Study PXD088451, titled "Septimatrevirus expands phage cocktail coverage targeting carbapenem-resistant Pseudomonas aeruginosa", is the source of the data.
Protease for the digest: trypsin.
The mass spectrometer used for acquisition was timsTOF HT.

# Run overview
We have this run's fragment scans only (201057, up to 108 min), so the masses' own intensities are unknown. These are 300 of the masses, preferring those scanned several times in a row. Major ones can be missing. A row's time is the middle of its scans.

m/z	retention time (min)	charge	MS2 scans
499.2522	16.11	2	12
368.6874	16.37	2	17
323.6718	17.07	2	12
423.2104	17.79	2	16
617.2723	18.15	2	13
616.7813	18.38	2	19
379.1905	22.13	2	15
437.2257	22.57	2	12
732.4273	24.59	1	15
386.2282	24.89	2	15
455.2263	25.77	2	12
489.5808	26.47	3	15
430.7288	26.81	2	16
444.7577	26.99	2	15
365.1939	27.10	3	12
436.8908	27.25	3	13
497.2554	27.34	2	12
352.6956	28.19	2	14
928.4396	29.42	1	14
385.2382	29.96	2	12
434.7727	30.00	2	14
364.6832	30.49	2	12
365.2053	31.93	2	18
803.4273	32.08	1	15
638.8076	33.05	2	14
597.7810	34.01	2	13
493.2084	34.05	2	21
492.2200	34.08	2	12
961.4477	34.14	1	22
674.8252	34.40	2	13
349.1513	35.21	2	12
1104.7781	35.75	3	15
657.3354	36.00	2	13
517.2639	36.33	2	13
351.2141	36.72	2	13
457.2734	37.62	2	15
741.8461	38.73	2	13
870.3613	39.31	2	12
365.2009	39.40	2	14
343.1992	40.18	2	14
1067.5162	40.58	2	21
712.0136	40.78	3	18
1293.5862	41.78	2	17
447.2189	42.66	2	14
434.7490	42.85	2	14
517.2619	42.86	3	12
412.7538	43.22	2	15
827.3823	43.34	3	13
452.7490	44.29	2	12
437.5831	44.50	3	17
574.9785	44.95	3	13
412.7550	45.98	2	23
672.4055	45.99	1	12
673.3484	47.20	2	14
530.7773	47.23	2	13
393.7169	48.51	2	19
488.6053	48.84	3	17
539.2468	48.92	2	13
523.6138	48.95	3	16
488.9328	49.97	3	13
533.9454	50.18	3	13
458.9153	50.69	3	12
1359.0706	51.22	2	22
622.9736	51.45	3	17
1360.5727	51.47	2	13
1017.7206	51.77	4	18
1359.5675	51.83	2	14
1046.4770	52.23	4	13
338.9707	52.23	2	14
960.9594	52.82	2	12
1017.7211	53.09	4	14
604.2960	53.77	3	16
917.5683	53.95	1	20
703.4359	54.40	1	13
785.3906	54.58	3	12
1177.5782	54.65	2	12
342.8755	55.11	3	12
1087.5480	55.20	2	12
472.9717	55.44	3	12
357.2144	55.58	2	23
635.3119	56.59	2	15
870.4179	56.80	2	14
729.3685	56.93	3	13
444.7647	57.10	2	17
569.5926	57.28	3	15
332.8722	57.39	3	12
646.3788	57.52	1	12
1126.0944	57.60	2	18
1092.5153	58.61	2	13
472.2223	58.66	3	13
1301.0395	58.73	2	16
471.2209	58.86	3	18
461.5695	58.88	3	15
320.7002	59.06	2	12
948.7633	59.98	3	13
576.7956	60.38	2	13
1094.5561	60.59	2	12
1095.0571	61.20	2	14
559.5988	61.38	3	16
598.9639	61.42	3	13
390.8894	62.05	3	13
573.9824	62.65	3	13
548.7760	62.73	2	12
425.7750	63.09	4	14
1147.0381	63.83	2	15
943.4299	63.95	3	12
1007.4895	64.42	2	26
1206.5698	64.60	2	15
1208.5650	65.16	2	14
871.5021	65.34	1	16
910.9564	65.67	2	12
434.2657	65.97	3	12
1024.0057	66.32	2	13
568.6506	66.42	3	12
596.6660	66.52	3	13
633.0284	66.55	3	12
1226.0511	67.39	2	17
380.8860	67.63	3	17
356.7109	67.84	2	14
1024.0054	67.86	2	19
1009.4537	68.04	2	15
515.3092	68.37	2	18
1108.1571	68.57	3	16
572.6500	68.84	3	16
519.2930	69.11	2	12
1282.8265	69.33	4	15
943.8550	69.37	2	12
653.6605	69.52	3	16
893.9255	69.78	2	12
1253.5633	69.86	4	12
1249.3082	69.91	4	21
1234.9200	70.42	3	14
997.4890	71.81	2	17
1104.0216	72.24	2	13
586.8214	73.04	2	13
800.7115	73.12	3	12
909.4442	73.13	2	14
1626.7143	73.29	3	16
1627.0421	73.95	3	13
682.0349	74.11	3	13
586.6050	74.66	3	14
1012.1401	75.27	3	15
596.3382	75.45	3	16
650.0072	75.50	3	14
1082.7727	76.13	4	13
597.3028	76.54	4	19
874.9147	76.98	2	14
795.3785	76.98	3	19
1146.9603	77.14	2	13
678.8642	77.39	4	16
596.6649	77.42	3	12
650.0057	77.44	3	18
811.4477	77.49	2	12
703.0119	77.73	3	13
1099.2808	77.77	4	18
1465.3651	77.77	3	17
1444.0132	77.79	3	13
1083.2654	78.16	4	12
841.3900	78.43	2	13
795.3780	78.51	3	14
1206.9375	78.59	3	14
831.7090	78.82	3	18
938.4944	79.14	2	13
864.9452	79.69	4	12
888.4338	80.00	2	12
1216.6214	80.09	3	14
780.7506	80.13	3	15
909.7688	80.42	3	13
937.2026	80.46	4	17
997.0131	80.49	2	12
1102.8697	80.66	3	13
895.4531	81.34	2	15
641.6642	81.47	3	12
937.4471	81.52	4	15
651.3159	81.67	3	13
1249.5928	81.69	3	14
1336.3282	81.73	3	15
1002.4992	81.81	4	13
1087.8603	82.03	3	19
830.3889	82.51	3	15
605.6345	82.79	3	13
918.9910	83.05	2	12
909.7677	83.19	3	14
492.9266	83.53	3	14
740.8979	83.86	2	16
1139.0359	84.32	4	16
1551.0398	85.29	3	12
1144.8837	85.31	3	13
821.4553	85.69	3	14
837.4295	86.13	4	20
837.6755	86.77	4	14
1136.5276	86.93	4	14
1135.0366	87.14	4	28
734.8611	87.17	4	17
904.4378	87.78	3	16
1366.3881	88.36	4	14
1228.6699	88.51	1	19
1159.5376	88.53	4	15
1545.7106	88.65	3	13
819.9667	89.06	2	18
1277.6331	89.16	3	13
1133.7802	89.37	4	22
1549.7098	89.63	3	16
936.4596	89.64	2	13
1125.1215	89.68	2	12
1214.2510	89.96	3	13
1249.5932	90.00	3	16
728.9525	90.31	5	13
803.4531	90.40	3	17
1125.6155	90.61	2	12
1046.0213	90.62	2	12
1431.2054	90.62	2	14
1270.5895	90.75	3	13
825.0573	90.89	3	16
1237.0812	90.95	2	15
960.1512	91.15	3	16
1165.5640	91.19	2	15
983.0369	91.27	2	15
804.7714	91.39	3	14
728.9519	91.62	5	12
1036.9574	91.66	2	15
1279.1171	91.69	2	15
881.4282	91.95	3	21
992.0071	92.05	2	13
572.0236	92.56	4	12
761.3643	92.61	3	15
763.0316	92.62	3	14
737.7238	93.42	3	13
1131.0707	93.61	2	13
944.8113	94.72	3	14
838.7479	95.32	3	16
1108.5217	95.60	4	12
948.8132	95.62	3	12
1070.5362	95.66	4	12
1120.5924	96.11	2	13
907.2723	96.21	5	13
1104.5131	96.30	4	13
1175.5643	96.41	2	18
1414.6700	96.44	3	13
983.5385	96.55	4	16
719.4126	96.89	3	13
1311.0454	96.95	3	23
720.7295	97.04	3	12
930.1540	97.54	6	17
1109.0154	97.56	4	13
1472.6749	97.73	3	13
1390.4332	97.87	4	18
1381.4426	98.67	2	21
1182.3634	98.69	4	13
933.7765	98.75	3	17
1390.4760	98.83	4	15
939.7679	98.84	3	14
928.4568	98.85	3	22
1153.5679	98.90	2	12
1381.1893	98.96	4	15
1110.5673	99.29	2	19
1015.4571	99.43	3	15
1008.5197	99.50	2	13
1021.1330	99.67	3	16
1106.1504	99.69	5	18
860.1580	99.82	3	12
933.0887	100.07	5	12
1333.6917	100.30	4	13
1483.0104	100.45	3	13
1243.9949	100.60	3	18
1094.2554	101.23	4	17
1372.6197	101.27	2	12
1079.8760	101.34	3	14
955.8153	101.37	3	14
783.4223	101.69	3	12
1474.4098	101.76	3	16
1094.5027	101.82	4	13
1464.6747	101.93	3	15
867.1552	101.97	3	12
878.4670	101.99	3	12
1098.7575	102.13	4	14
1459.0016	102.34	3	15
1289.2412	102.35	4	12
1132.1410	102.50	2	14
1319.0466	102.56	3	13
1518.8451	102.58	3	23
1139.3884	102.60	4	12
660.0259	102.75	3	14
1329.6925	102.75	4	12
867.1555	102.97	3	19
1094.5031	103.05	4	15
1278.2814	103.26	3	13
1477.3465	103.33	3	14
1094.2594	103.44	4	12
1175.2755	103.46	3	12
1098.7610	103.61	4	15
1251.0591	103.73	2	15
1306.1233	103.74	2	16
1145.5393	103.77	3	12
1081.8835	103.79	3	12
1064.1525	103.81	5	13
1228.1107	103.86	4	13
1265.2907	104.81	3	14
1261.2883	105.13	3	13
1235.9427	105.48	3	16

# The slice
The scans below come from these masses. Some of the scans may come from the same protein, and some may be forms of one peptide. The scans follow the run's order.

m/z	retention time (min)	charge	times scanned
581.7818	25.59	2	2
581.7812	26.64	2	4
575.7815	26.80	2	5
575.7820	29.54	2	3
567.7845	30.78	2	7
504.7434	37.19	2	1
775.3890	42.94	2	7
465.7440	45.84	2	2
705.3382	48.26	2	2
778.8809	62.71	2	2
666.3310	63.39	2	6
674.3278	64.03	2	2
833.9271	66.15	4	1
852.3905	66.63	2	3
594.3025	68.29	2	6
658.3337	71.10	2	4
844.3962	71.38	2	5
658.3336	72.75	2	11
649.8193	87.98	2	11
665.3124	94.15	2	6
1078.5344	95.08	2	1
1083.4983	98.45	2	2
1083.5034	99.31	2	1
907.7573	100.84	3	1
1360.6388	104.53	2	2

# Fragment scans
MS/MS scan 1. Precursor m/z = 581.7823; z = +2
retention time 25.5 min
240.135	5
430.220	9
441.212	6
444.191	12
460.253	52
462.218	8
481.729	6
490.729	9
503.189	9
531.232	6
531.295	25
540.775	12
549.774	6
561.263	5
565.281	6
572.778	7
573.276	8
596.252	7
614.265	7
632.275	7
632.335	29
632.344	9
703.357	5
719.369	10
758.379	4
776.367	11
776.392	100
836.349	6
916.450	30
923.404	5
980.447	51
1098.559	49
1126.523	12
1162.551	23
Peak identities: b5 at 444.191, y4 at 460.253, b6 at 531.232, y5 at 531.295, parent-H2O++ at 572.778, parent-NH3++ at 573.276, b7-H2O at 614.265, b7 at 632.275, y6 at 632.335, y7 at 719.369, y8-H2O at 758.379, y8 at 776.392, parent at 1162.551
Interpretation: (fo)-AVGMGSTAPTSR
Posterior probability: 0.40
Next best: something unlisted (0.60)
Protein: Internal (Core) protein (A0A6M4B765, Pseudomonas phage Epa15), if the peptide is right

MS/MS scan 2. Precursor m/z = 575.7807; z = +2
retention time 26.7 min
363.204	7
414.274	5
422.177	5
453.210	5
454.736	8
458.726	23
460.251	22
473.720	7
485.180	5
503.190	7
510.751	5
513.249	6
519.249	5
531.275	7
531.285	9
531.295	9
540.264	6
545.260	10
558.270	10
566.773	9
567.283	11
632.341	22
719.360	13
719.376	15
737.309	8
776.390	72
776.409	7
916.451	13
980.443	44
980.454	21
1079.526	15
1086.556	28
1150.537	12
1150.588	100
Peak identities: y3 at 363.204, y9-H2O++ at 453.210, y4 at 460.251, y5 at 531.285, y11++ at 540.264, parent-H2O++ at 566.773, y6 at 632.341, y7 at 719.376, y8 at 776.390, y10-CH4SO at 916.451, y10 at 980.443, y11 at 1079.526
Interpretation: AVGM(ox)GSTAPTSR
Posterior probability: 0.99
Protein: Internal (Core) protein (A0A6M4B765, Pseudomonas phage Epa15)

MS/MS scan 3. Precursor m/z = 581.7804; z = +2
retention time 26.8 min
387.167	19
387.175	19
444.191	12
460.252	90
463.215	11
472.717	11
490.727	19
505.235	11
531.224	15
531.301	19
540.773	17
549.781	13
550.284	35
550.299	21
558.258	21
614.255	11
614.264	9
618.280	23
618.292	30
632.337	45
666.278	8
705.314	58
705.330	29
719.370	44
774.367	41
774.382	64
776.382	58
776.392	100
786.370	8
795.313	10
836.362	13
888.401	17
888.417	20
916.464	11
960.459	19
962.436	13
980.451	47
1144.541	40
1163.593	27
Peak identities: b4 at 387.167, b5 at 444.191, y4 at 460.252, b6 at 531.224, b7-H2O at 614.264, y6 at 632.337, y7 at 719.370, y8 at 776.392
Interpretation: (fo)-AVGMGSTAPTSR
Posterior probability: 0.40
Next best: something unlisted (0.60)
Protein: Internal (Core) protein (A0A6M4B765, Pseudomonas phage Epa15), if the peptide is right

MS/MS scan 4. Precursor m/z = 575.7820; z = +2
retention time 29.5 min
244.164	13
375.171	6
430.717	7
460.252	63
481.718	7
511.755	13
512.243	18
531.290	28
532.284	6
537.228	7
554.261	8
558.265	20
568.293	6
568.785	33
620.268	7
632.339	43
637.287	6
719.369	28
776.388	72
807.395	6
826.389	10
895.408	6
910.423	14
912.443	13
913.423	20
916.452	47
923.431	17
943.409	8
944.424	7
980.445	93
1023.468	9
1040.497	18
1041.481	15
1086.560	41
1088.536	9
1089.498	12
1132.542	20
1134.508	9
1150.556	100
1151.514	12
The same precursor as scan 2, but 3 min later. Shared peaks include scan 2's y4, y5, y6, y7, y8 and y10.
Peak identities: b4 at 375.171, y4 at 460.252, y10-H2O++ at 481.718, y5 at 531.290, b7 at 620.268, y6 at 632.339, y7 at 719.369, y8 at 776.388, b11-CH4SO at 912.443, y10-CH4SO at 916.452, y9 at 923.431, y10 at 980.445, parent at 1150.556
Interpretation: AVGM(ox)GSTAPTSR
Posterior probability: 0.99
Protein: Internal (Core) protein (A0A6M4B765, Pseudomonas phage Epa15)

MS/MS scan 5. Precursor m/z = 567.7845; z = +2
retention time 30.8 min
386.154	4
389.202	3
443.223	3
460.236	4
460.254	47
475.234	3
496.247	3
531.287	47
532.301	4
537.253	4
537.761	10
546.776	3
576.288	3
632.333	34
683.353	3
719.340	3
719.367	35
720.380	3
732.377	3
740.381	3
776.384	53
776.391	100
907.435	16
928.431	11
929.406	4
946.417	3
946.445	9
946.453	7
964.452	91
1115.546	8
Relative to scan 2, this peptide measures about 15.99 Da lighter. Shared peaks include that scan's y4, y5, y6, y7 and y8. Shifted by that mass: that scan's y10 to 964.452.
Peak identities: y4-NH3 at 443.223, y4 at 460.254, y5 at 531.287, y6 at 632.333, y7 at 719.367, y8 at 776.391, y9 at 907.435, y10-H2O at 946.445, y10 at 964.452
Interpretation: AVGMGSTAPTSR
Posterior probability: 0.99
Protein: Internal (Core) protein (A0A6M4B765, Pseudomonas phage Epa15)

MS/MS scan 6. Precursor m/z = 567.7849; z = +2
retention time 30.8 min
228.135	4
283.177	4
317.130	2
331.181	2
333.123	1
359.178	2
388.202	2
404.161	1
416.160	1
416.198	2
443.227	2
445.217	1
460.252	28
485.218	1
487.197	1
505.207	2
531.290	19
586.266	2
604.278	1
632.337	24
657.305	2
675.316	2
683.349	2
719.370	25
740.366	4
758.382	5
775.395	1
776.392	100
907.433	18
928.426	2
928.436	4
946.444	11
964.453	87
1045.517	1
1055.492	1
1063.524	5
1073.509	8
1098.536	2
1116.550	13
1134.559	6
The same precursor as scan 5 and at about the same time. Recurring here: scan 5's y4, y5, y6, y7, y8, y9 and y10.
Peak identities: b3 at 228.135, a4 at 331.181, internal GMGS at 333.123, b4 at 359.178, a5 at 388.202, b5 at 416.198, y4-NH3 at 443.227, y9-H2O++ at 445.217, y4 at 460.252, b6-H2O at 485.218, y5 at 531.290, b7-H2O at 586.266, b7 at 604.278, y6 at 632.337, b8-H2O at 657.305, b8 at 675.316, y7 at 719.370, y8-H2O at 758.382, y8 at 776.392, y9 at 907.433, y10-H2O at 946.444, y10 at 964.453, y11-H2O at 1045.517, y11 at 1063.524, parent at 1134.559
Interpretation: AVGMGSTAPTSR
Posterior probability: 0.99
Protein: Internal (Core) protein (A0A6M4B765, Pseudomonas phage Epa15)

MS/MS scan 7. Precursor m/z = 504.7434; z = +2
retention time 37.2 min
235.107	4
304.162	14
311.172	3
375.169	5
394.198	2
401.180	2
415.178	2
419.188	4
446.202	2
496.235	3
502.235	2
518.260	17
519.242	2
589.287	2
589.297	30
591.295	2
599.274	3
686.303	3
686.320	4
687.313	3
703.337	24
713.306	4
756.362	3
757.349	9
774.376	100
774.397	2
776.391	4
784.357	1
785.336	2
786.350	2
Peak identities: b2 at 235.107, y2 at 304.162, y3-H2O at 401.180, y3 at 419.188, parent-NH3++ at 496.235, y4 at 518.260, y5 at 589.297, y6-NH3 at 686.303, b7-H2O at 687.313, y6 at 703.337, y7-H2O at 756.362, y7-NH3 at 757.349, y7 at 774.376
Interpretation: SFANAVDER
Posterior probability: 0.99
Protein: Internal (Core) protein (A0A6M4B765, Pseudomonas phage Epa15)

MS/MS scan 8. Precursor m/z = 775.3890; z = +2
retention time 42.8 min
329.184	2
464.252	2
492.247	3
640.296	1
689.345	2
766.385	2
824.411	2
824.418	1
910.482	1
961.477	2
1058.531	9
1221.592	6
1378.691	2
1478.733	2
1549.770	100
Peak identities: b4 at 329.184, a5 at 464.252, b5 at 492.247, y5 at 640.296, y12++ at 689.345, parent-H2O++ at 766.385, y7 at 824.418, b9 at 910.482, y8 at 961.477, y9 at 1058.531, y10 at 1221.592, y13 at 1478.733, parent at 1549.770
Interpretation: ATGVYPHAIYDQSK
Posterior probability: 0.99
Protein: Internal (Core) protein (A0A6M4B765, Pseudomonas phage Epa15)

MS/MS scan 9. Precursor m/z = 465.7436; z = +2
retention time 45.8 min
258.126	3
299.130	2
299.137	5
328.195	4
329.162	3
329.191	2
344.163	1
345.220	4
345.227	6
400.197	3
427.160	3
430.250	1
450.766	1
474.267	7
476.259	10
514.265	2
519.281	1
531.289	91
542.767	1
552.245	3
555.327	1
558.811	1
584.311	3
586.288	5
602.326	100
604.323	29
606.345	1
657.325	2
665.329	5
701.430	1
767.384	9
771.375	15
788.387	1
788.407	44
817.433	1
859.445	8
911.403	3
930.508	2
Peak identities: internal AW at 258.126, y3-NH3 at 328.195, b3 at 329.162, y3 at 345.227, b4 at 400.197, y4 at 474.267, y5-NH3 at 514.265, y5 at 531.289, y6-H2O at 584.311, y6 at 602.326, y7-NH3 at 771.375, y7 at 788.407, y8 at 859.445
Interpretation: AAWAGEIGR
Posterior probability: 0.99
Protein: Internal (Core) protein (A0A6M4B765, Pseudomonas phage Epa15)

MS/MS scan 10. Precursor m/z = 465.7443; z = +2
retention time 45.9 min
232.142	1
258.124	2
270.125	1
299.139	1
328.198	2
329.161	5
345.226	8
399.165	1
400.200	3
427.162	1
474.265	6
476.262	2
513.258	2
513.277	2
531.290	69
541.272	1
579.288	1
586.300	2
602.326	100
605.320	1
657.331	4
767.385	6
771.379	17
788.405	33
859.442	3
The same precursor as scan 9 and at about the same time. Shared peaks include that scan's b3, b4, y3, y4, y5, y6, y7 and y8.
Peak identities: y2 at 232.142, internal AW at 258.124, y3-NH3 at 328.198, b3 at 329.161, y3 at 345.226, b4 at 400.200, y4 at 474.265, y5-H2O at 513.277, y5 at 531.290, y6 at 602.326, y7-NH3 at 771.379, y7 at 788.405, y8 at 859.442
Interpretation: AAWAGEIGR
Posterior probability: 0.99
Protein: Internal (Core) protein (A0A6M4B765, Pseudomonas phage Epa15)

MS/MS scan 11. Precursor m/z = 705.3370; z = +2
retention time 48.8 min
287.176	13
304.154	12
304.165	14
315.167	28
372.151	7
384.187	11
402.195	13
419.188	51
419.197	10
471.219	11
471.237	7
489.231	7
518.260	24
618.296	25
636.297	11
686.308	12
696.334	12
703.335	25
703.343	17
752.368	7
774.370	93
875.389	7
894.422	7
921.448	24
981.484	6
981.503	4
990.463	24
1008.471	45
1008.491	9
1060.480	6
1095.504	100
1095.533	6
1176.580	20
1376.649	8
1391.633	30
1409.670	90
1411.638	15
Relative to scan 7, this peptide measures about 401.19 Da heavier. Shared peaks include scan 7's y2, y3, y4, y6 and y7. Shifted by that mass: scan 7's b2 to 636.297 (b7 here).
Peak identities: y2 at 304.165, b4 at 315.167, b5-H2O at 384.187, b5 at 402.195, y3 at 419.188, b6-H2O at 471.219, b6 at 489.231, y4 at 518.260, b7-H2O at 618.296, b7 at 636.297, y6-NH3 at 686.308, parent-H2O++ at 696.334, y6 at 703.335, y7 at 774.370, b10-NH3 at 875.389, y8 at 921.448, y9-H2O at 990.463, y9 at 1008.471, y10 at 1095.504, y11-H2O at 1176.580, parent at 1409.670
Interpretation: SGAVSSFANAVDER
Posterior probability: 0.99
Protein: Internal (Core) protein (A0A6M4B765, Pseudomonas phage Epa15)

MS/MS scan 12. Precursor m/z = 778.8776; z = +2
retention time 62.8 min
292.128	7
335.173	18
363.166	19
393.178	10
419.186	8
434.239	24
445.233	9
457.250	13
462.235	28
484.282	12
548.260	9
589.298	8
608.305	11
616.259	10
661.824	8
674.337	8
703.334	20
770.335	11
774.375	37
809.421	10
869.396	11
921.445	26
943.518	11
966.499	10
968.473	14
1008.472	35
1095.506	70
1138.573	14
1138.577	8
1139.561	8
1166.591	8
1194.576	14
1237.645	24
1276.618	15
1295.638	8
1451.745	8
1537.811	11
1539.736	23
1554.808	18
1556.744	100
Relative to scan 11, this peptide measures about 147.08 Da heavier. Recurring here: that scan's y3, y6, y7, y8, y9 and y10.
Peak identities: b3 at 292.128, a4 at 335.173, b4 at 363.166, internal SSFA at 393.178, y3 at 419.186, a5 at 434.239, b5 at 462.235, y10++ at 548.260, y5 at 589.298, y13++ at 661.824, y6 at 703.334, y7 at 774.375, y8 at 921.445, y9 at 1008.472, y10 at 1095.506, b12 at 1138.573, y11 at 1194.576, parent at 1556.744
Interpretation: FSGAVSSFANAVDER
Posterior probability: 0.99
Protein: Internal (Core) protein (A0A6M4B765, Pseudomonas phage Epa15)

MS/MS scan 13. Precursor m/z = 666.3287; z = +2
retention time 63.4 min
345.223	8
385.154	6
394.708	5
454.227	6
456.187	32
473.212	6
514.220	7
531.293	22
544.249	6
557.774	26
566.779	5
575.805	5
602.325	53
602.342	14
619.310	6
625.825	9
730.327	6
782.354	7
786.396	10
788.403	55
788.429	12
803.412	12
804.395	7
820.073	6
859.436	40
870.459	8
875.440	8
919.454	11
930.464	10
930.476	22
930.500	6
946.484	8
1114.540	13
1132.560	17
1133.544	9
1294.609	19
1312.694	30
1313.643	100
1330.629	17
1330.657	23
Compared with scan 10, this peptide measures about 401.17 Da heavier. Shared peaks include scan 10's y3, y5, y6, y7 and y8. Moved by the same mass: that scan's b3 to 730.327 (b6 here).
Peak identities: y3 at 345.223, b3-NH3 at 385.154, y7++ at 394.708, b4-NH3 at 456.187, b4 at 473.212, y5 at 531.293, b5 at 544.249, y10-H2O++ at 557.774, y10++ at 566.779, y6 at 602.325, b6 at 730.327, y7 at 788.403, y8 at 859.436, y9 at 930.476, y10-H2O at 1114.540, y10 at 1132.560
Interpretation: QAW(ox)AAWAGEIGR
Posterior probability: 0.75
Next best: something unlisted (0.25)
Protein: Internal (Core) protein (A0A6M4B765, Pseudomonas phage Epa15), if the peptide is right

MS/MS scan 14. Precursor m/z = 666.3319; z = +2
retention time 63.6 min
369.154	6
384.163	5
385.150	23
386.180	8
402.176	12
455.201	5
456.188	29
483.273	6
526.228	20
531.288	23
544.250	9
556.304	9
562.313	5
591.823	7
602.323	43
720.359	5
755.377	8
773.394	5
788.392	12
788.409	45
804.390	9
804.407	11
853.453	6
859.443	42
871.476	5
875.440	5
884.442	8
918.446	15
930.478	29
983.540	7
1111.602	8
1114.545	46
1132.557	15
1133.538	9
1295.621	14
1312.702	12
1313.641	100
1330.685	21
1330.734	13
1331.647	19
Against scan 10, this peptide measures about 401.18 Da heavier. Shared peaks include scan 10's y5, y6, y7 and y8.
Peak identities: b3-H2O at 384.163, b3-NH3 at 385.150, internal AWAG at 386.180, b3 at 402.176, b4-H2O at 455.201, b4-NH3 at 456.188, y5 at 531.288, b5 at 544.250, y6 at 602.323, y7 at 788.409, y8 at 859.443, y9 at 930.478, y10-H2O at 1114.545, y10 at 1132.557, parent at 1331.647
Interpretation: QAW(ox)AAWAGEIGR
Posterior probability: 0.90
Protein: Internal (Core) protein (A0A6M4B765, Pseudomonas phage Epa15)

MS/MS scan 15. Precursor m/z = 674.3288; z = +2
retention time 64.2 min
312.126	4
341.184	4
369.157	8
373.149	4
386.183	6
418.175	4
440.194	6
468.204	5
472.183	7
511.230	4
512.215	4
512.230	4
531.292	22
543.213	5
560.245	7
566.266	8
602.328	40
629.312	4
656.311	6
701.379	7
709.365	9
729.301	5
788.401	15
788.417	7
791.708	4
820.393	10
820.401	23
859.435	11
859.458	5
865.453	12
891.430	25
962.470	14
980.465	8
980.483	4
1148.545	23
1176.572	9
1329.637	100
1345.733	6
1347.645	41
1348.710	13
Against scan 14, this peptide measures about 15.99 Da heavier. Shared peaks include scan 14's y5 and y6. Moved by the same mass: that scan's y10 to 1148.545.
Peak identities: b3-NH3 at 369.157, b3 at 386.183, internal AW(diox)AG at 418.175, b4-NH3 at 440.194, b5-NH3 at 511.230, y5 at 531.292, y10-NH3++ at 566.266, y6 at 602.328, b6-NH3 at 729.301, y7 at 820.393, y8 at 891.430, y9 at 962.470, y10 at 1148.545, parent at 1347.645
Interpretation: QAWAAW(diox)AGEIGR
Posterior probability: 0.75
Next best: something unlisted (0.25)
Protein: Internal (Core) protein (A0A6M4B765, Pseudomonas phage Epa15), if the peptide is right

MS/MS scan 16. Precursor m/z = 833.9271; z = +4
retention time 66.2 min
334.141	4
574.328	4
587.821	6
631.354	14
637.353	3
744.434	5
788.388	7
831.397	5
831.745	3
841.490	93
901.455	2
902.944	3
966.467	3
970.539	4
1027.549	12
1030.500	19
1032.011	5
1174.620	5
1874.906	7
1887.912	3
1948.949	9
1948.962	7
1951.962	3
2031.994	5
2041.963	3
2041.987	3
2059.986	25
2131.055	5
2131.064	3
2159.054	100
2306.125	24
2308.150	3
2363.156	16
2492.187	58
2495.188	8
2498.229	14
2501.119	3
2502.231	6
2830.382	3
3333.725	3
Peak identities: internal FGE at 334.141, y5 at 574.328, y11++ at 587.821, y6 at 631.354, y12++ at 637.353, y7 at 744.434, b23+++ at 788.388, b24+++ at 831.397, y8 at 841.490, b26+++ at 901.455, b19++ at 966.467, y9 at 970.539, y10 at 1027.549, b20++ at 1030.500, y11 at 1174.620, b18 at 1874.906, a20 at 2031.994, b20-H2O at 2041.963, b20 at 2059.986, a21 at 2131.064, b21 at 2159.054, b22 at 2306.125, b23 at 2363.156, b24 at 2492.187, b28 at 2830.382
Interpretation: (cam)-ATGVYPHAIYDQSKSGAAGQVFGEPIGAQSLR
Posterior probability: 0.25
Next best: ATGVYPHAIYDQSK(cam)SGAAGQVFGEPIGAQSLR (0.05); ATGVYPH(cam)AIYDQSKSGAAGQVFGEPIGAQSLR (0.05); something unlisted (0.65)
The fragments leave the site open.
Protein: Internal (Core) protein (A0A6M4B765, Pseudomonas phage Epa15), if the peptide is right

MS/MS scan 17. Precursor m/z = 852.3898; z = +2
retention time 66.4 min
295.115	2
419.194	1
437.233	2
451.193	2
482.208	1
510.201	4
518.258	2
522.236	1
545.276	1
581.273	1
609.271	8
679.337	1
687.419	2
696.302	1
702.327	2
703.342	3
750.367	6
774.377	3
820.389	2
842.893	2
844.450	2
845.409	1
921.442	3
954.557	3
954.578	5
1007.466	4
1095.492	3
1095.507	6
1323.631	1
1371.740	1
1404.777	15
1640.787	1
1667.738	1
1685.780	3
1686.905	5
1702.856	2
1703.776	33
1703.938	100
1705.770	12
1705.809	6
Relative to scan 12, this peptide measures about 147.02 Da heavier. The peaks in common include scan 12's y3, y6, y7, y8 and y10. Shifted by that mass: that scan's b4 to 510.201 (b5 here), b5 to 609.271 (b6 here).
Peak identities: b2 at 295.115, y3 at 419.194, a5 at 482.208, b5 at 510.201, y4 at 518.258, b6-CH4SO at 545.276, a6 at 581.273, b6 at 609.271, b7 at 696.302, y6 at 703.342, y7 at 774.377, parent-CH4SO++ at 820.389, y8 at 921.442, y10 at 1095.507, parent at 1703.776
Interpretation: M(ox)FSGAVSSFANAVDER
Posterior probability: 0.90
Protein: Internal (Core) protein (A0A6M4B765, Pseudomonas phage Epa15)

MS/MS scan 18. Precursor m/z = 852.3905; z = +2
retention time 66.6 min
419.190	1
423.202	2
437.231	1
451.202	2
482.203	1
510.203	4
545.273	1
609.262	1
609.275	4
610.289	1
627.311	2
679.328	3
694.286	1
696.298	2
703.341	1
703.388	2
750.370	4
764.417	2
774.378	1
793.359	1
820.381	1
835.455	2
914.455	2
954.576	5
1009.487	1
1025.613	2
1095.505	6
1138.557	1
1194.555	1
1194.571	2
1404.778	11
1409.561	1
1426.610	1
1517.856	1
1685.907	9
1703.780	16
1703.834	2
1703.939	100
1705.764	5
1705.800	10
Same precursor as scan 17 and at about the same time. Recurring here: that scan's b5, b6, b7, y3, y6, y7 and y10.
Peak identities: y3 at 419.190, b5 at 510.203, b6-CH4SO at 545.273, b6 at 609.275, b7 at 696.298, y6 at 703.341, y7 at 774.378, y10 at 1095.505, y11 at 1194.571, parent at 1703.780
Interpretation: M(ox)FSGAVSSFANAVDER
Posterior probability: 0.90
Protein: Internal (Core) protein (A0A6M4B765, Pseudomonas phage Epa15)

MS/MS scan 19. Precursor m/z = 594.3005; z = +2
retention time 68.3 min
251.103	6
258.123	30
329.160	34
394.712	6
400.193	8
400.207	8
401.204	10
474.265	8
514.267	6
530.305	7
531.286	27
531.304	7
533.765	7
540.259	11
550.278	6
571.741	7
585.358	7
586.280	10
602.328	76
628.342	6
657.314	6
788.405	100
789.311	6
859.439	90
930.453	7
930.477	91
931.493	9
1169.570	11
Relative to scan 10, the neutral mass is about 257.11 Da heavier. Recurring here: scan 10's y4, y5, y6, y7 and y8. Moved by the same mass: scan 10's b3 to 586.280 (b5 here), b4 to 657.314 (b6 here).
Peak identities: b2 at 258.123, b3 at 329.160, y7++ at 394.712, b4 at 400.193, y4 at 474.265, y5-NH3 at 514.267, y5 at 531.286, y10-NH3++ at 550.278, b5 at 586.280, y6 at 602.328, b6 at 657.314, y7 at 788.405, y8 at 859.439, y9 at 930.477
Interpretation: AWAAWAGEIGR
Posterior probability: 0.99
Protein: Internal (Core) protein (A0A6M4B765, Pseudomonas phage Epa15)

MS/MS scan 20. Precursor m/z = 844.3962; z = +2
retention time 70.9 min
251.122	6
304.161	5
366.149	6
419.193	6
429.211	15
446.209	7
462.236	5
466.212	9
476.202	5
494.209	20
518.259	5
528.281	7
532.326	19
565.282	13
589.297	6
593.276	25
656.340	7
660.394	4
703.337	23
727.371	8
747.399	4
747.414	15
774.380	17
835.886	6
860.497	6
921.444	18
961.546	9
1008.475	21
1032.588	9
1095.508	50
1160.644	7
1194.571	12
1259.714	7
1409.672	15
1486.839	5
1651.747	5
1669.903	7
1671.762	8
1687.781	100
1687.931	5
Compared with scan 17, the neutral mass is about 15.99 Da lighter. Shared peaks include that scan's y3, y4, y6, y7, y8 and y10. Shifted by that mass: scan 17's b5 to 494.209, b6 to 593.276.
Peak identities: a2 at 251.122, y2 at 304.161, b3 at 366.149, y3 at 419.193, a5 at 466.212, b5-H2O at 476.202, b5 at 494.209, y4 at 518.259, a6 at 565.282, y5 at 589.297, b6 at 593.276, y6 at 703.337, y7 at 774.380, parent-NH3++ at 835.886, y8 at 921.444, y9 at 1008.475, y10 at 1095.508, y11 at 1194.571, y14 at 1409.672, parent at 1687.781
Interpretation: MFSGAVSSFANAVDER
Posterior probability: 0.99
Protein: Internal (Core) protein (A0A6M4B765, Pseudomonas phage Epa15)

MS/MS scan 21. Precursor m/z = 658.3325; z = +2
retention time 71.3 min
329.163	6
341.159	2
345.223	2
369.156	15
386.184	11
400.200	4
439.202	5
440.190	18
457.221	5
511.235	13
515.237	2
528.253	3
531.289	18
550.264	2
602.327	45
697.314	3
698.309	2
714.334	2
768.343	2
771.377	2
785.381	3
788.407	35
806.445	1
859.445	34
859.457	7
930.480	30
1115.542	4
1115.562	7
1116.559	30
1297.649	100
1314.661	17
Compared with scan 14, this peptide measures about 16.00 Da lighter. The peaks in common include that scan's y5, y6, y7, y8 and y9. Moved by the same mass: that scan's b3 to 386.184, b5 to 528.253, y10 to 1116.559.
Peak identities: internal AWA at 329.163, y3 at 345.223, b3-NH3 at 369.156, b3 at 386.184, internal AWAA at 400.200, b4-NH3 at 440.190, b4 at 457.221, b5-NH3 at 511.235, b5 at 528.253, y5 at 531.289, y10-NH3++ at 550.264, y6 at 602.327, b6-NH3 at 697.314, b6 at 714.334, b7-NH3 at 768.343, y7-NH3 at 771.377, b7 at 785.381, y7 at 788.407, y8 at 859.445, y9 at 930.480, y10 at 1116.559
Interpretation: QAWAAWAGEIGR
Posterior probability: 0.99
Protein: Internal (Core) protein (A0A6M4B765, Pseudomonas phage Epa15)

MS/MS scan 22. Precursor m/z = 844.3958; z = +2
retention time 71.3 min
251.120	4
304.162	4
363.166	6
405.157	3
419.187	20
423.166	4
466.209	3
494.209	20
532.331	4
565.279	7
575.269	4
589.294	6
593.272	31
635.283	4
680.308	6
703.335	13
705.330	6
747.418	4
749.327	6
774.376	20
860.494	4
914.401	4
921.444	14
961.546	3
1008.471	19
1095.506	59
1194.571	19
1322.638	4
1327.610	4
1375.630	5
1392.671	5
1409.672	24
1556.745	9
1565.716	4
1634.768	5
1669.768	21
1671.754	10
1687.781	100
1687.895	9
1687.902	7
Same precursor as scan 20 and at about the same time. The peaks in common include scan 20's y5, y6, y7, y8, y9, y10, y11 and y14.
Peak identities: a2 at 251.120, y2 at 304.162, internal FSGA at 363.166, b4-H2O at 405.157, y3 at 419.187, b4 at 423.166, a5 at 466.209, b5 at 494.209, a6 at 565.279, b6-H2O at 575.269, y5 at 589.294, b6 at 593.272, b7 at 680.308, y6 at 703.335, y14++ at 705.330, b8-H2O at 749.327, y7 at 774.376, b9 at 914.401, y8 at 921.444, y9 at 1008.471, y10 at 1095.506, y11 at 1194.571, y13 at 1322.638, y14 at 1409.672, y15 at 1556.745, parent at 1687.781
Interpretation: MFSGAVSSFANAVDER
Posterior probability: 0.99
Protein: Internal (Core) protein (A0A6M4B765, Pseudomonas phage Epa15)

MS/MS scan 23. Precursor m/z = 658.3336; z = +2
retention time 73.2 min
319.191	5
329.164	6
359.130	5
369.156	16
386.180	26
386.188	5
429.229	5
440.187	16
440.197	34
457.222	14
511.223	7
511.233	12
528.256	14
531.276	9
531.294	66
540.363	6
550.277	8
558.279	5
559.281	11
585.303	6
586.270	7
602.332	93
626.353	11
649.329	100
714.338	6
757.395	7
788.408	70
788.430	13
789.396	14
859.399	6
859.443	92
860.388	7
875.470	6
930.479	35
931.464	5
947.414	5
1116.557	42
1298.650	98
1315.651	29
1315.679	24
The same precursor as scan 21, but 2 min later. Recurring here: scan 21's b5, b6, y5, y6, y7, y8, y9 and y10.
Peak identities: b3-NH3 at 369.156, b3 at 386.180, y7-NH3++ at 386.188, a4 at 429.229, b4-NH3 at 440.197, b4 at 457.222, b5-NH3 at 511.233, b5 at 528.256, y5 at 531.294, y10-NH3++ at 550.277, y6-NH3 at 585.303, y6 at 602.332, parent-H2O++ at 649.329, b6 at 714.338, y7 at 788.408, y8 at 859.443, y9 at 930.479, y10 at 1116.557, parent at 1315.651
Interpretation: QAWAAWAGEIGR
Posterior probability: 0.99
Protein: Internal (Core) protein (A0A6M4B765, Pseudomonas phage Epa15)

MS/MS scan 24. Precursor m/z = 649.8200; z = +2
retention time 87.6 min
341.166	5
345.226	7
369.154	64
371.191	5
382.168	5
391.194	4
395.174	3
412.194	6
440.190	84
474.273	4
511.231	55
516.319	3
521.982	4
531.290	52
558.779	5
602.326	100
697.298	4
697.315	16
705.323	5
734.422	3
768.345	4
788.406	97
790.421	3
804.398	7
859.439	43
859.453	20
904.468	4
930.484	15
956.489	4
Relative to scan 21, the neutral mass is about 17.02 Da lighter. Recurring here: scan 21's y3, y5, y6, y7, y8 and y9. Shifted by that mass: scan 21's b3 to 369.154, b4 to 440.190, b5 to 511.231, b6 to 697.315, b7 to 768.345.
Peak identities: a3 at 341.166, y3 at 345.226, b3 at 369.154, internal AGEI at 371.191, b4 at 440.190, y4 at 474.273, b5 at 511.231, y5 at 531.290, y10++ at 558.779, y6 at 602.326, b6 at 697.315, b7 at 768.345, y7 at 788.406, y8 at 859.439, y9 at 930.484
Interpretation: (pyro)-QAWAAWAGEIGR
Posterior probability: 0.99
Protein: Internal (Core) protein (A0A6M4B765, Pseudomonas phage Epa15)

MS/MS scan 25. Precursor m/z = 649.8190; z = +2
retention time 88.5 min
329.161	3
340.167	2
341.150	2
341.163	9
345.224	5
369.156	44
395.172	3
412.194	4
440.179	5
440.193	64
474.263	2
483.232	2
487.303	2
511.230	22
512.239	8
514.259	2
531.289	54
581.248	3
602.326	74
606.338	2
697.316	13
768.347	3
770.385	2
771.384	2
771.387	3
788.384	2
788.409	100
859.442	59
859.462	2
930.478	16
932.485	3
The same precursor as scan 24. Shared peaks include that scan's b7, y3, y4, y5, y6, y7, y8 and y9.
Peak identities: internal AWA at 329.161, a3 at 341.163, y3 at 345.224, b3 at 369.156, b4 at 440.193, y4 at 474.263, a5 at 483.232, b5 at 511.230, y5-NH3 at 514.259, y5 at 531.289, y6 at 602.326, b6 at 697.316, b7 at 768.347, y7-NH3 at 771.384, y7 at 788.409, y8 at 859.442, y9 at 930.478
Interpretation: (pyro)-QAWAAWAGEIGR
Posterior probability: 0.99
Protein: Internal (Core) protein (A0A6M4B765, Pseudomonas phage Epa15)

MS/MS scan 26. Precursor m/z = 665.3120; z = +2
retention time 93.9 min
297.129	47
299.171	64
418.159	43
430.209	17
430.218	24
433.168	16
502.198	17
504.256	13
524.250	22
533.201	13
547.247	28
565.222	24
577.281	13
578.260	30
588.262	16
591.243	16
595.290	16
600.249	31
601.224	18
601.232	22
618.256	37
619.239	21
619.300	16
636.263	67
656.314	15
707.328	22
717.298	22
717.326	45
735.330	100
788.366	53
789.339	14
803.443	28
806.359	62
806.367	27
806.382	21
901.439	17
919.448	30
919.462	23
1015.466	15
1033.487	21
Peak identities: y2 at 297.129, internal AIN at 299.171, b4 at 418.159, internal AINM at 430.209, y4 at 524.250, b5 at 565.222, y5-NH3 at 578.260, y5 at 595.290, b6-H2O at 618.256, b6-NH3 at 619.239, b6 at 636.263, parent-H2O++ at 656.314, b7-H2O at 717.326, b7 at 735.330, b8-H2O at 788.366, b8-NH3 at 789.339, b8 at 806.367, b9-H2O at 901.439, b9 at 919.448, b10-H2O at 1015.466, b10 at 1033.487
Interpretation: STNDFAVAINMF
Posterior probability: 0.99
Protein: Internal (Core) protein (A0A6M4B765, Pseudomonas phage Epa15)

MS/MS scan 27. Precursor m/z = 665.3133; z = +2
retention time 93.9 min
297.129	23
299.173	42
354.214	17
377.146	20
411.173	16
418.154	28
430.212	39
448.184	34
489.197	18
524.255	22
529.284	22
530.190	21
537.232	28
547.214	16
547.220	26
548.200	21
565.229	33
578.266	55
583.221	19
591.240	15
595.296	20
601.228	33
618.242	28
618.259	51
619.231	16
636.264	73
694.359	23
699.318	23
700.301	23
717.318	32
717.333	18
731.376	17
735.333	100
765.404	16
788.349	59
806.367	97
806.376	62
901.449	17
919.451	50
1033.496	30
Same precursor as scan 26 and at about the same time. Recurring here: scan 26's b6, b7, b8, b9, b10, y2, y4 and y5.
Peak identities: y2 at 297.129, internal AIN at 299.173, internal NDF at 377.146, y3 at 411.173, b4 at 418.154, internal AINM at 430.212, internal NDFA at 448.184, y4 at 524.255, a5 at 537.232, b5-H2O at 547.214, b5-NH3 at 548.200, b5 at 565.229, y5-NH3 at 578.266, y5 at 595.296, b6-H2O at 618.259, b6-NH3 at 619.231, b6 at 636.264, y6 at 694.359, b7-H2O at 717.318, b7 at 735.333, y7 at 765.404, b8-H2O at 788.349, b8 at 806.367, b9-H2O at 901.449, b9 at 919.451, b10 at 1033.496
Interpretation: STNDFAVAINMF
Posterior probability: 0.99
Protein: Internal (Core) protein (A0A6M4B765, Pseudomonas phage Epa15)

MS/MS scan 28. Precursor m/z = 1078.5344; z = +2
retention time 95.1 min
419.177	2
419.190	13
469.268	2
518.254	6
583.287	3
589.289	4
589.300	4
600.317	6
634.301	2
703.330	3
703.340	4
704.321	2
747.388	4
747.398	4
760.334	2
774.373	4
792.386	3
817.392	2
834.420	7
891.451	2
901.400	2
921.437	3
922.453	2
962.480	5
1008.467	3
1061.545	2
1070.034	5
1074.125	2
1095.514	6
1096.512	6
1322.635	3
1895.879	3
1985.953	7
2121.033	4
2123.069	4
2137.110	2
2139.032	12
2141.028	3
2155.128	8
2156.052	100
Relative to scan 20, this peptide measures about 468.28 Da heavier. Recurring here: that scan's y3, y4, y5, y6, y7, y8, y9 and y10. Shifted by that mass: that scan's b3 to 834.420 (b8 here), b5 to 962.480 (b10 here), b6 to 1061.545 (b11 here).
Peak identities: y3 at 419.190, b5 at 469.268, y4 at 518.254, b6-NH3 at 583.287, y5 at 589.289, b6 at 600.317, y6 at 703.340, b7 at 747.388, y7 at 774.373, b8-NH3 at 817.392, b8 at 834.420, b9 at 891.451, y17++ at 901.400, y8 at 921.437, b10 at 962.480, y9 at 1008.467, b11 at 1061.545, y10 at 1095.514, y10 isotope at 1096.512, y13 at 1322.635, y19 at 1985.953, parent at 2156.052
Interpretation: AVAINMFSGAVSSFANAVDER
Posterior probability: 0.99
Protein: Internal (Core) protein (A0A6M4B765, Pseudomonas phage Epa15)

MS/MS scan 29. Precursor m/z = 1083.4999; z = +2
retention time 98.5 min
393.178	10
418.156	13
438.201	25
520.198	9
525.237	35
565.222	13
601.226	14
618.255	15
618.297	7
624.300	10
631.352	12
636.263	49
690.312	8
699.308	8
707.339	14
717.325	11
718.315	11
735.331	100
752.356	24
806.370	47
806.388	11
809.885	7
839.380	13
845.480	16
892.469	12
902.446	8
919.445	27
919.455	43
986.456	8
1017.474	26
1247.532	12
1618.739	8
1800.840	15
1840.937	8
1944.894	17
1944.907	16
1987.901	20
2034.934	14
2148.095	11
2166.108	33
Against scan 27, the neutral mass is about 836.37 Da heavier. Recurring here: that scan's b4, b5, b6, b7, b8 and b9. Moved by the same mass: scan 27's y3 to 1247.532 (y12 here).
Peak identities: internal SSFA at 393.178, b4 at 418.156, y4 at 438.201, y5 at 525.237, b5 at 565.222, b6-H2O at 618.255, y6 at 624.300, b6 at 636.263, a7 at 707.339, b7-H2O at 717.325, b7-NH3 at 718.315, b7 at 735.331, y8 at 752.356, b8 at 806.370, y9 at 839.380, b9 at 919.455, y10 at 986.456, y12 at 1247.532, b19-H2O at 1944.894
Interpretation: STNDFAVAINM(ox)FSGAVSSFAN
Posterior probability: 0.99
Protein: Internal (Core) protein (A0A6M4B765, Pseudomonas phage Epa15)

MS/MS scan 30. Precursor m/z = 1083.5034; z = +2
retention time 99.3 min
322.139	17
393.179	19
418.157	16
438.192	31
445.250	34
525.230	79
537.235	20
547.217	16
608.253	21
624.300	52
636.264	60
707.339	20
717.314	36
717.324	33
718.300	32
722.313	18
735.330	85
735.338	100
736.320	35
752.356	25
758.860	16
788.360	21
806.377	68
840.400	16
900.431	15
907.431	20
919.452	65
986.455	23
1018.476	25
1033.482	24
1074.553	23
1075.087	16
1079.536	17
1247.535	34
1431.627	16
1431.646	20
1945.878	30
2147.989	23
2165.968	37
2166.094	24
Same precursor as scan 29. Shared peaks include scan 29's b8, b9, y4, y5, y6, y8, y10 and y12.
Peak identities: internal SSF at 322.139, internal SSFA at 393.179, b4 at 418.157, y4 at 438.192, y5 at 525.230, b5-H2O at 547.217, y6 at 624.300, b6 at 636.264, a7 at 707.339, b7-H2O at 717.324, b7-NH3 at 718.300, b7 at 735.330, y8 at 752.356, b8-H2O at 788.360, b8 at 806.377, b9 at 919.452, y10 at 986.455, b10 at 1033.482, y12 at 1247.535, y14 at 1431.646, b19-NH3 at 1945.878, parent at 2165.968
Interpretation: STNDFAVAINM(ox)FSGAVSSFAN
Posterior probability: 0.99
Protein: Internal (Core) protein (A0A6M4B765, Pseudomonas phage Epa15)

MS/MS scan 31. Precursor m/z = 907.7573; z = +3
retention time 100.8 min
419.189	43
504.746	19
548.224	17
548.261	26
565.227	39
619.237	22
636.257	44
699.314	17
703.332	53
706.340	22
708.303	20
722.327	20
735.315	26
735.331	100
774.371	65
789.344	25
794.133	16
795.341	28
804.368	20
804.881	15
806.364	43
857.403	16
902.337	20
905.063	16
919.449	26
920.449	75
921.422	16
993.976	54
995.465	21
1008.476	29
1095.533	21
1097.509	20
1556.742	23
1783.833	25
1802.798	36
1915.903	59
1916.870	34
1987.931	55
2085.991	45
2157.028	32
Against scan 28, the neutral mass is about 565.20 Da heavier. Shared peaks include that scan's y3, y6, y7 and y9.
Peak identities: y3 at 419.189, y9++ at 504.746, y10++ at 548.261, b5 at 565.227, b6-NH3 at 619.237, b6 at 636.257, y6 at 703.332, b7 at 735.331, y7 at 774.371, b8-NH3 at 789.344, b8 at 806.364, b9 at 919.449, y19++ at 993.976, y9 at 1008.476, y15 at 1556.742, y17 at 1802.798, y18 at 1915.903, y20 at 2085.991, y21 at 2157.028
Interpretation: STNDFAVAIN(deam)MFSGAVSSFANAVDER
Posterior probability: 0.80
Next best: something unlisted (0.20)
Protein: Internal (Core) protein (A0A6M4B765, Pseudomonas phage Epa15), if the peptide is right

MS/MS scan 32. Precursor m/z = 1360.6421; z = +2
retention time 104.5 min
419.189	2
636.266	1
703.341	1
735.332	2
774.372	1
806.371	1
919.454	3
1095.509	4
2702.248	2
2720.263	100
Against scan 28, this peptide measures about 564.22 Da heavier. Recurring here: scan 28's y3, y6, y7 and y10.
Peak identities: y3 at 419.189, b6 at 636.266, y6 at 703.341, b7 at 735.332, y7 at 774.372, b8 at 806.371, b9 at 919.454, y10 at 1095.509, parent at 2720.263
Interpretation: STNDFAVAINMFSGAVSSFANAVDER
Posterior probability: 0.90
Protein: Internal (Core) protein (A0A6M4B765, Pseudomonas phage Epa15)

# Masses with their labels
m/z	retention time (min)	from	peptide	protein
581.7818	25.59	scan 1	(fo)-AVGMGSTAPTSR (only a guess)	Internal (Core) protein (A0A6M4B765), if the peptide is right
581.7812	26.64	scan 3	(fo)-AVGMGSTAPTSR (only a guess)	Internal (Core) protein (A0A6M4B765), if the peptide is right
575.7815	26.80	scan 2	AVGM(ox)GSTAPTSR	Internal (Core) protein (A0A6M4B765)
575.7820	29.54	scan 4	AVGM(ox)GSTAPTSR	Internal (Core) protein (A0A6M4B765)
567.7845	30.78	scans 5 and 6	AVGMGSTAPTSR	Internal (Core) protein (A0A6M4B765)
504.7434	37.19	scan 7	SFANAVDER	Internal (Core) protein (A0A6M4B765)
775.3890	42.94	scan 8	ATGVYPHAIYDQSK	Internal (Core) protein (A0A6M4B765)
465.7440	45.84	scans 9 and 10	AAWAGEIGR	Internal (Core) protein (A0A6M4B765)
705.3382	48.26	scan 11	SGAVSSFANAVDER	Internal (Core) protein (A0A6M4B765)
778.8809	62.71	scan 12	FSGAVSSFANAVDER	Internal (Core) protein (A0A6M4B765)
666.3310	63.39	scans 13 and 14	QAW(ox)AAWAGEIGR	Internal (Core) protein (A0A6M4B765)
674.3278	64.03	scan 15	QAWAAW(diox)AGEIGR (uncertain)	Internal (Core) protein (A0A6M4B765), if the peptide is right
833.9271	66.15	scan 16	(cam)-ATGVYPHAIYDQSKSGAAGQVFGEPIGAQSLR (only a guess)	Internal (Core) protein (A0A6M4B765), if the peptide is right
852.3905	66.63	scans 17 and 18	M(ox)FSGAVSSFANAVDER	Internal (Core) protein (A0A6M4B765)
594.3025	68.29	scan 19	AWAAWAGEIGR	Internal (Core) protein (A0A6M4B765)
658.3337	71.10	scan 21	QAWAAWAGEIGR	Internal (Core) protein (A0A6M4B765)
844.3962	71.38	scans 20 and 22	MFSGAVSSFANAVDER	Internal (Core) protein (A0A6M4B765)
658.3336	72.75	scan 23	QAWAAWAGEIGR	Internal (Core) protein (A0A6M4B765)
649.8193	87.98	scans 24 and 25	(pyro)-QAWAAWAGEIGR	Internal (Core) protein (A0A6M4B765)
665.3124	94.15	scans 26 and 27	STNDFAVAINMF	Internal (Core) protein (A0A6M4B765)
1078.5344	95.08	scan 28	AVAINMFSGAVSSFANAVDER	Internal (Core) protein (A0A6M4B765)
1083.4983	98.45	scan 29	STNDFAVAINM(ox)FSGAVSSFAN	Internal (Core) protein (A0A6M4B765)
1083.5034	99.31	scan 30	STNDFAVAINM(ox)FSGAVSSFAN	Internal (Core) protein (A0A6M4B765)
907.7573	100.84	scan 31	STNDFAVAIN(deam)MFSGAVSSFANAVDER (uncertain)	Internal (Core) protein (A0A6M4B765), if the peptide is right
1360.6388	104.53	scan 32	STNDFAVAINMFSGAVSSFANAVDER	Internal (Core) protein (A0A6M4B765)

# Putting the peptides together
- Scans 2, 4, 5, 6, 7, 8, 9, 10, 11, 12, 14, 17, 18, 19, 20, 21, 22, 23, 24, 25, 26, 27, 28, 29, 30 and 32: 13 peptides of Internal (Core) protein (A0A6M4B765, Pseudomonas phage Epa15). These scans cover residues 387-450 of its 858 residues. Scans 1, 3, 13, 15, 16 and 31 may belong here too.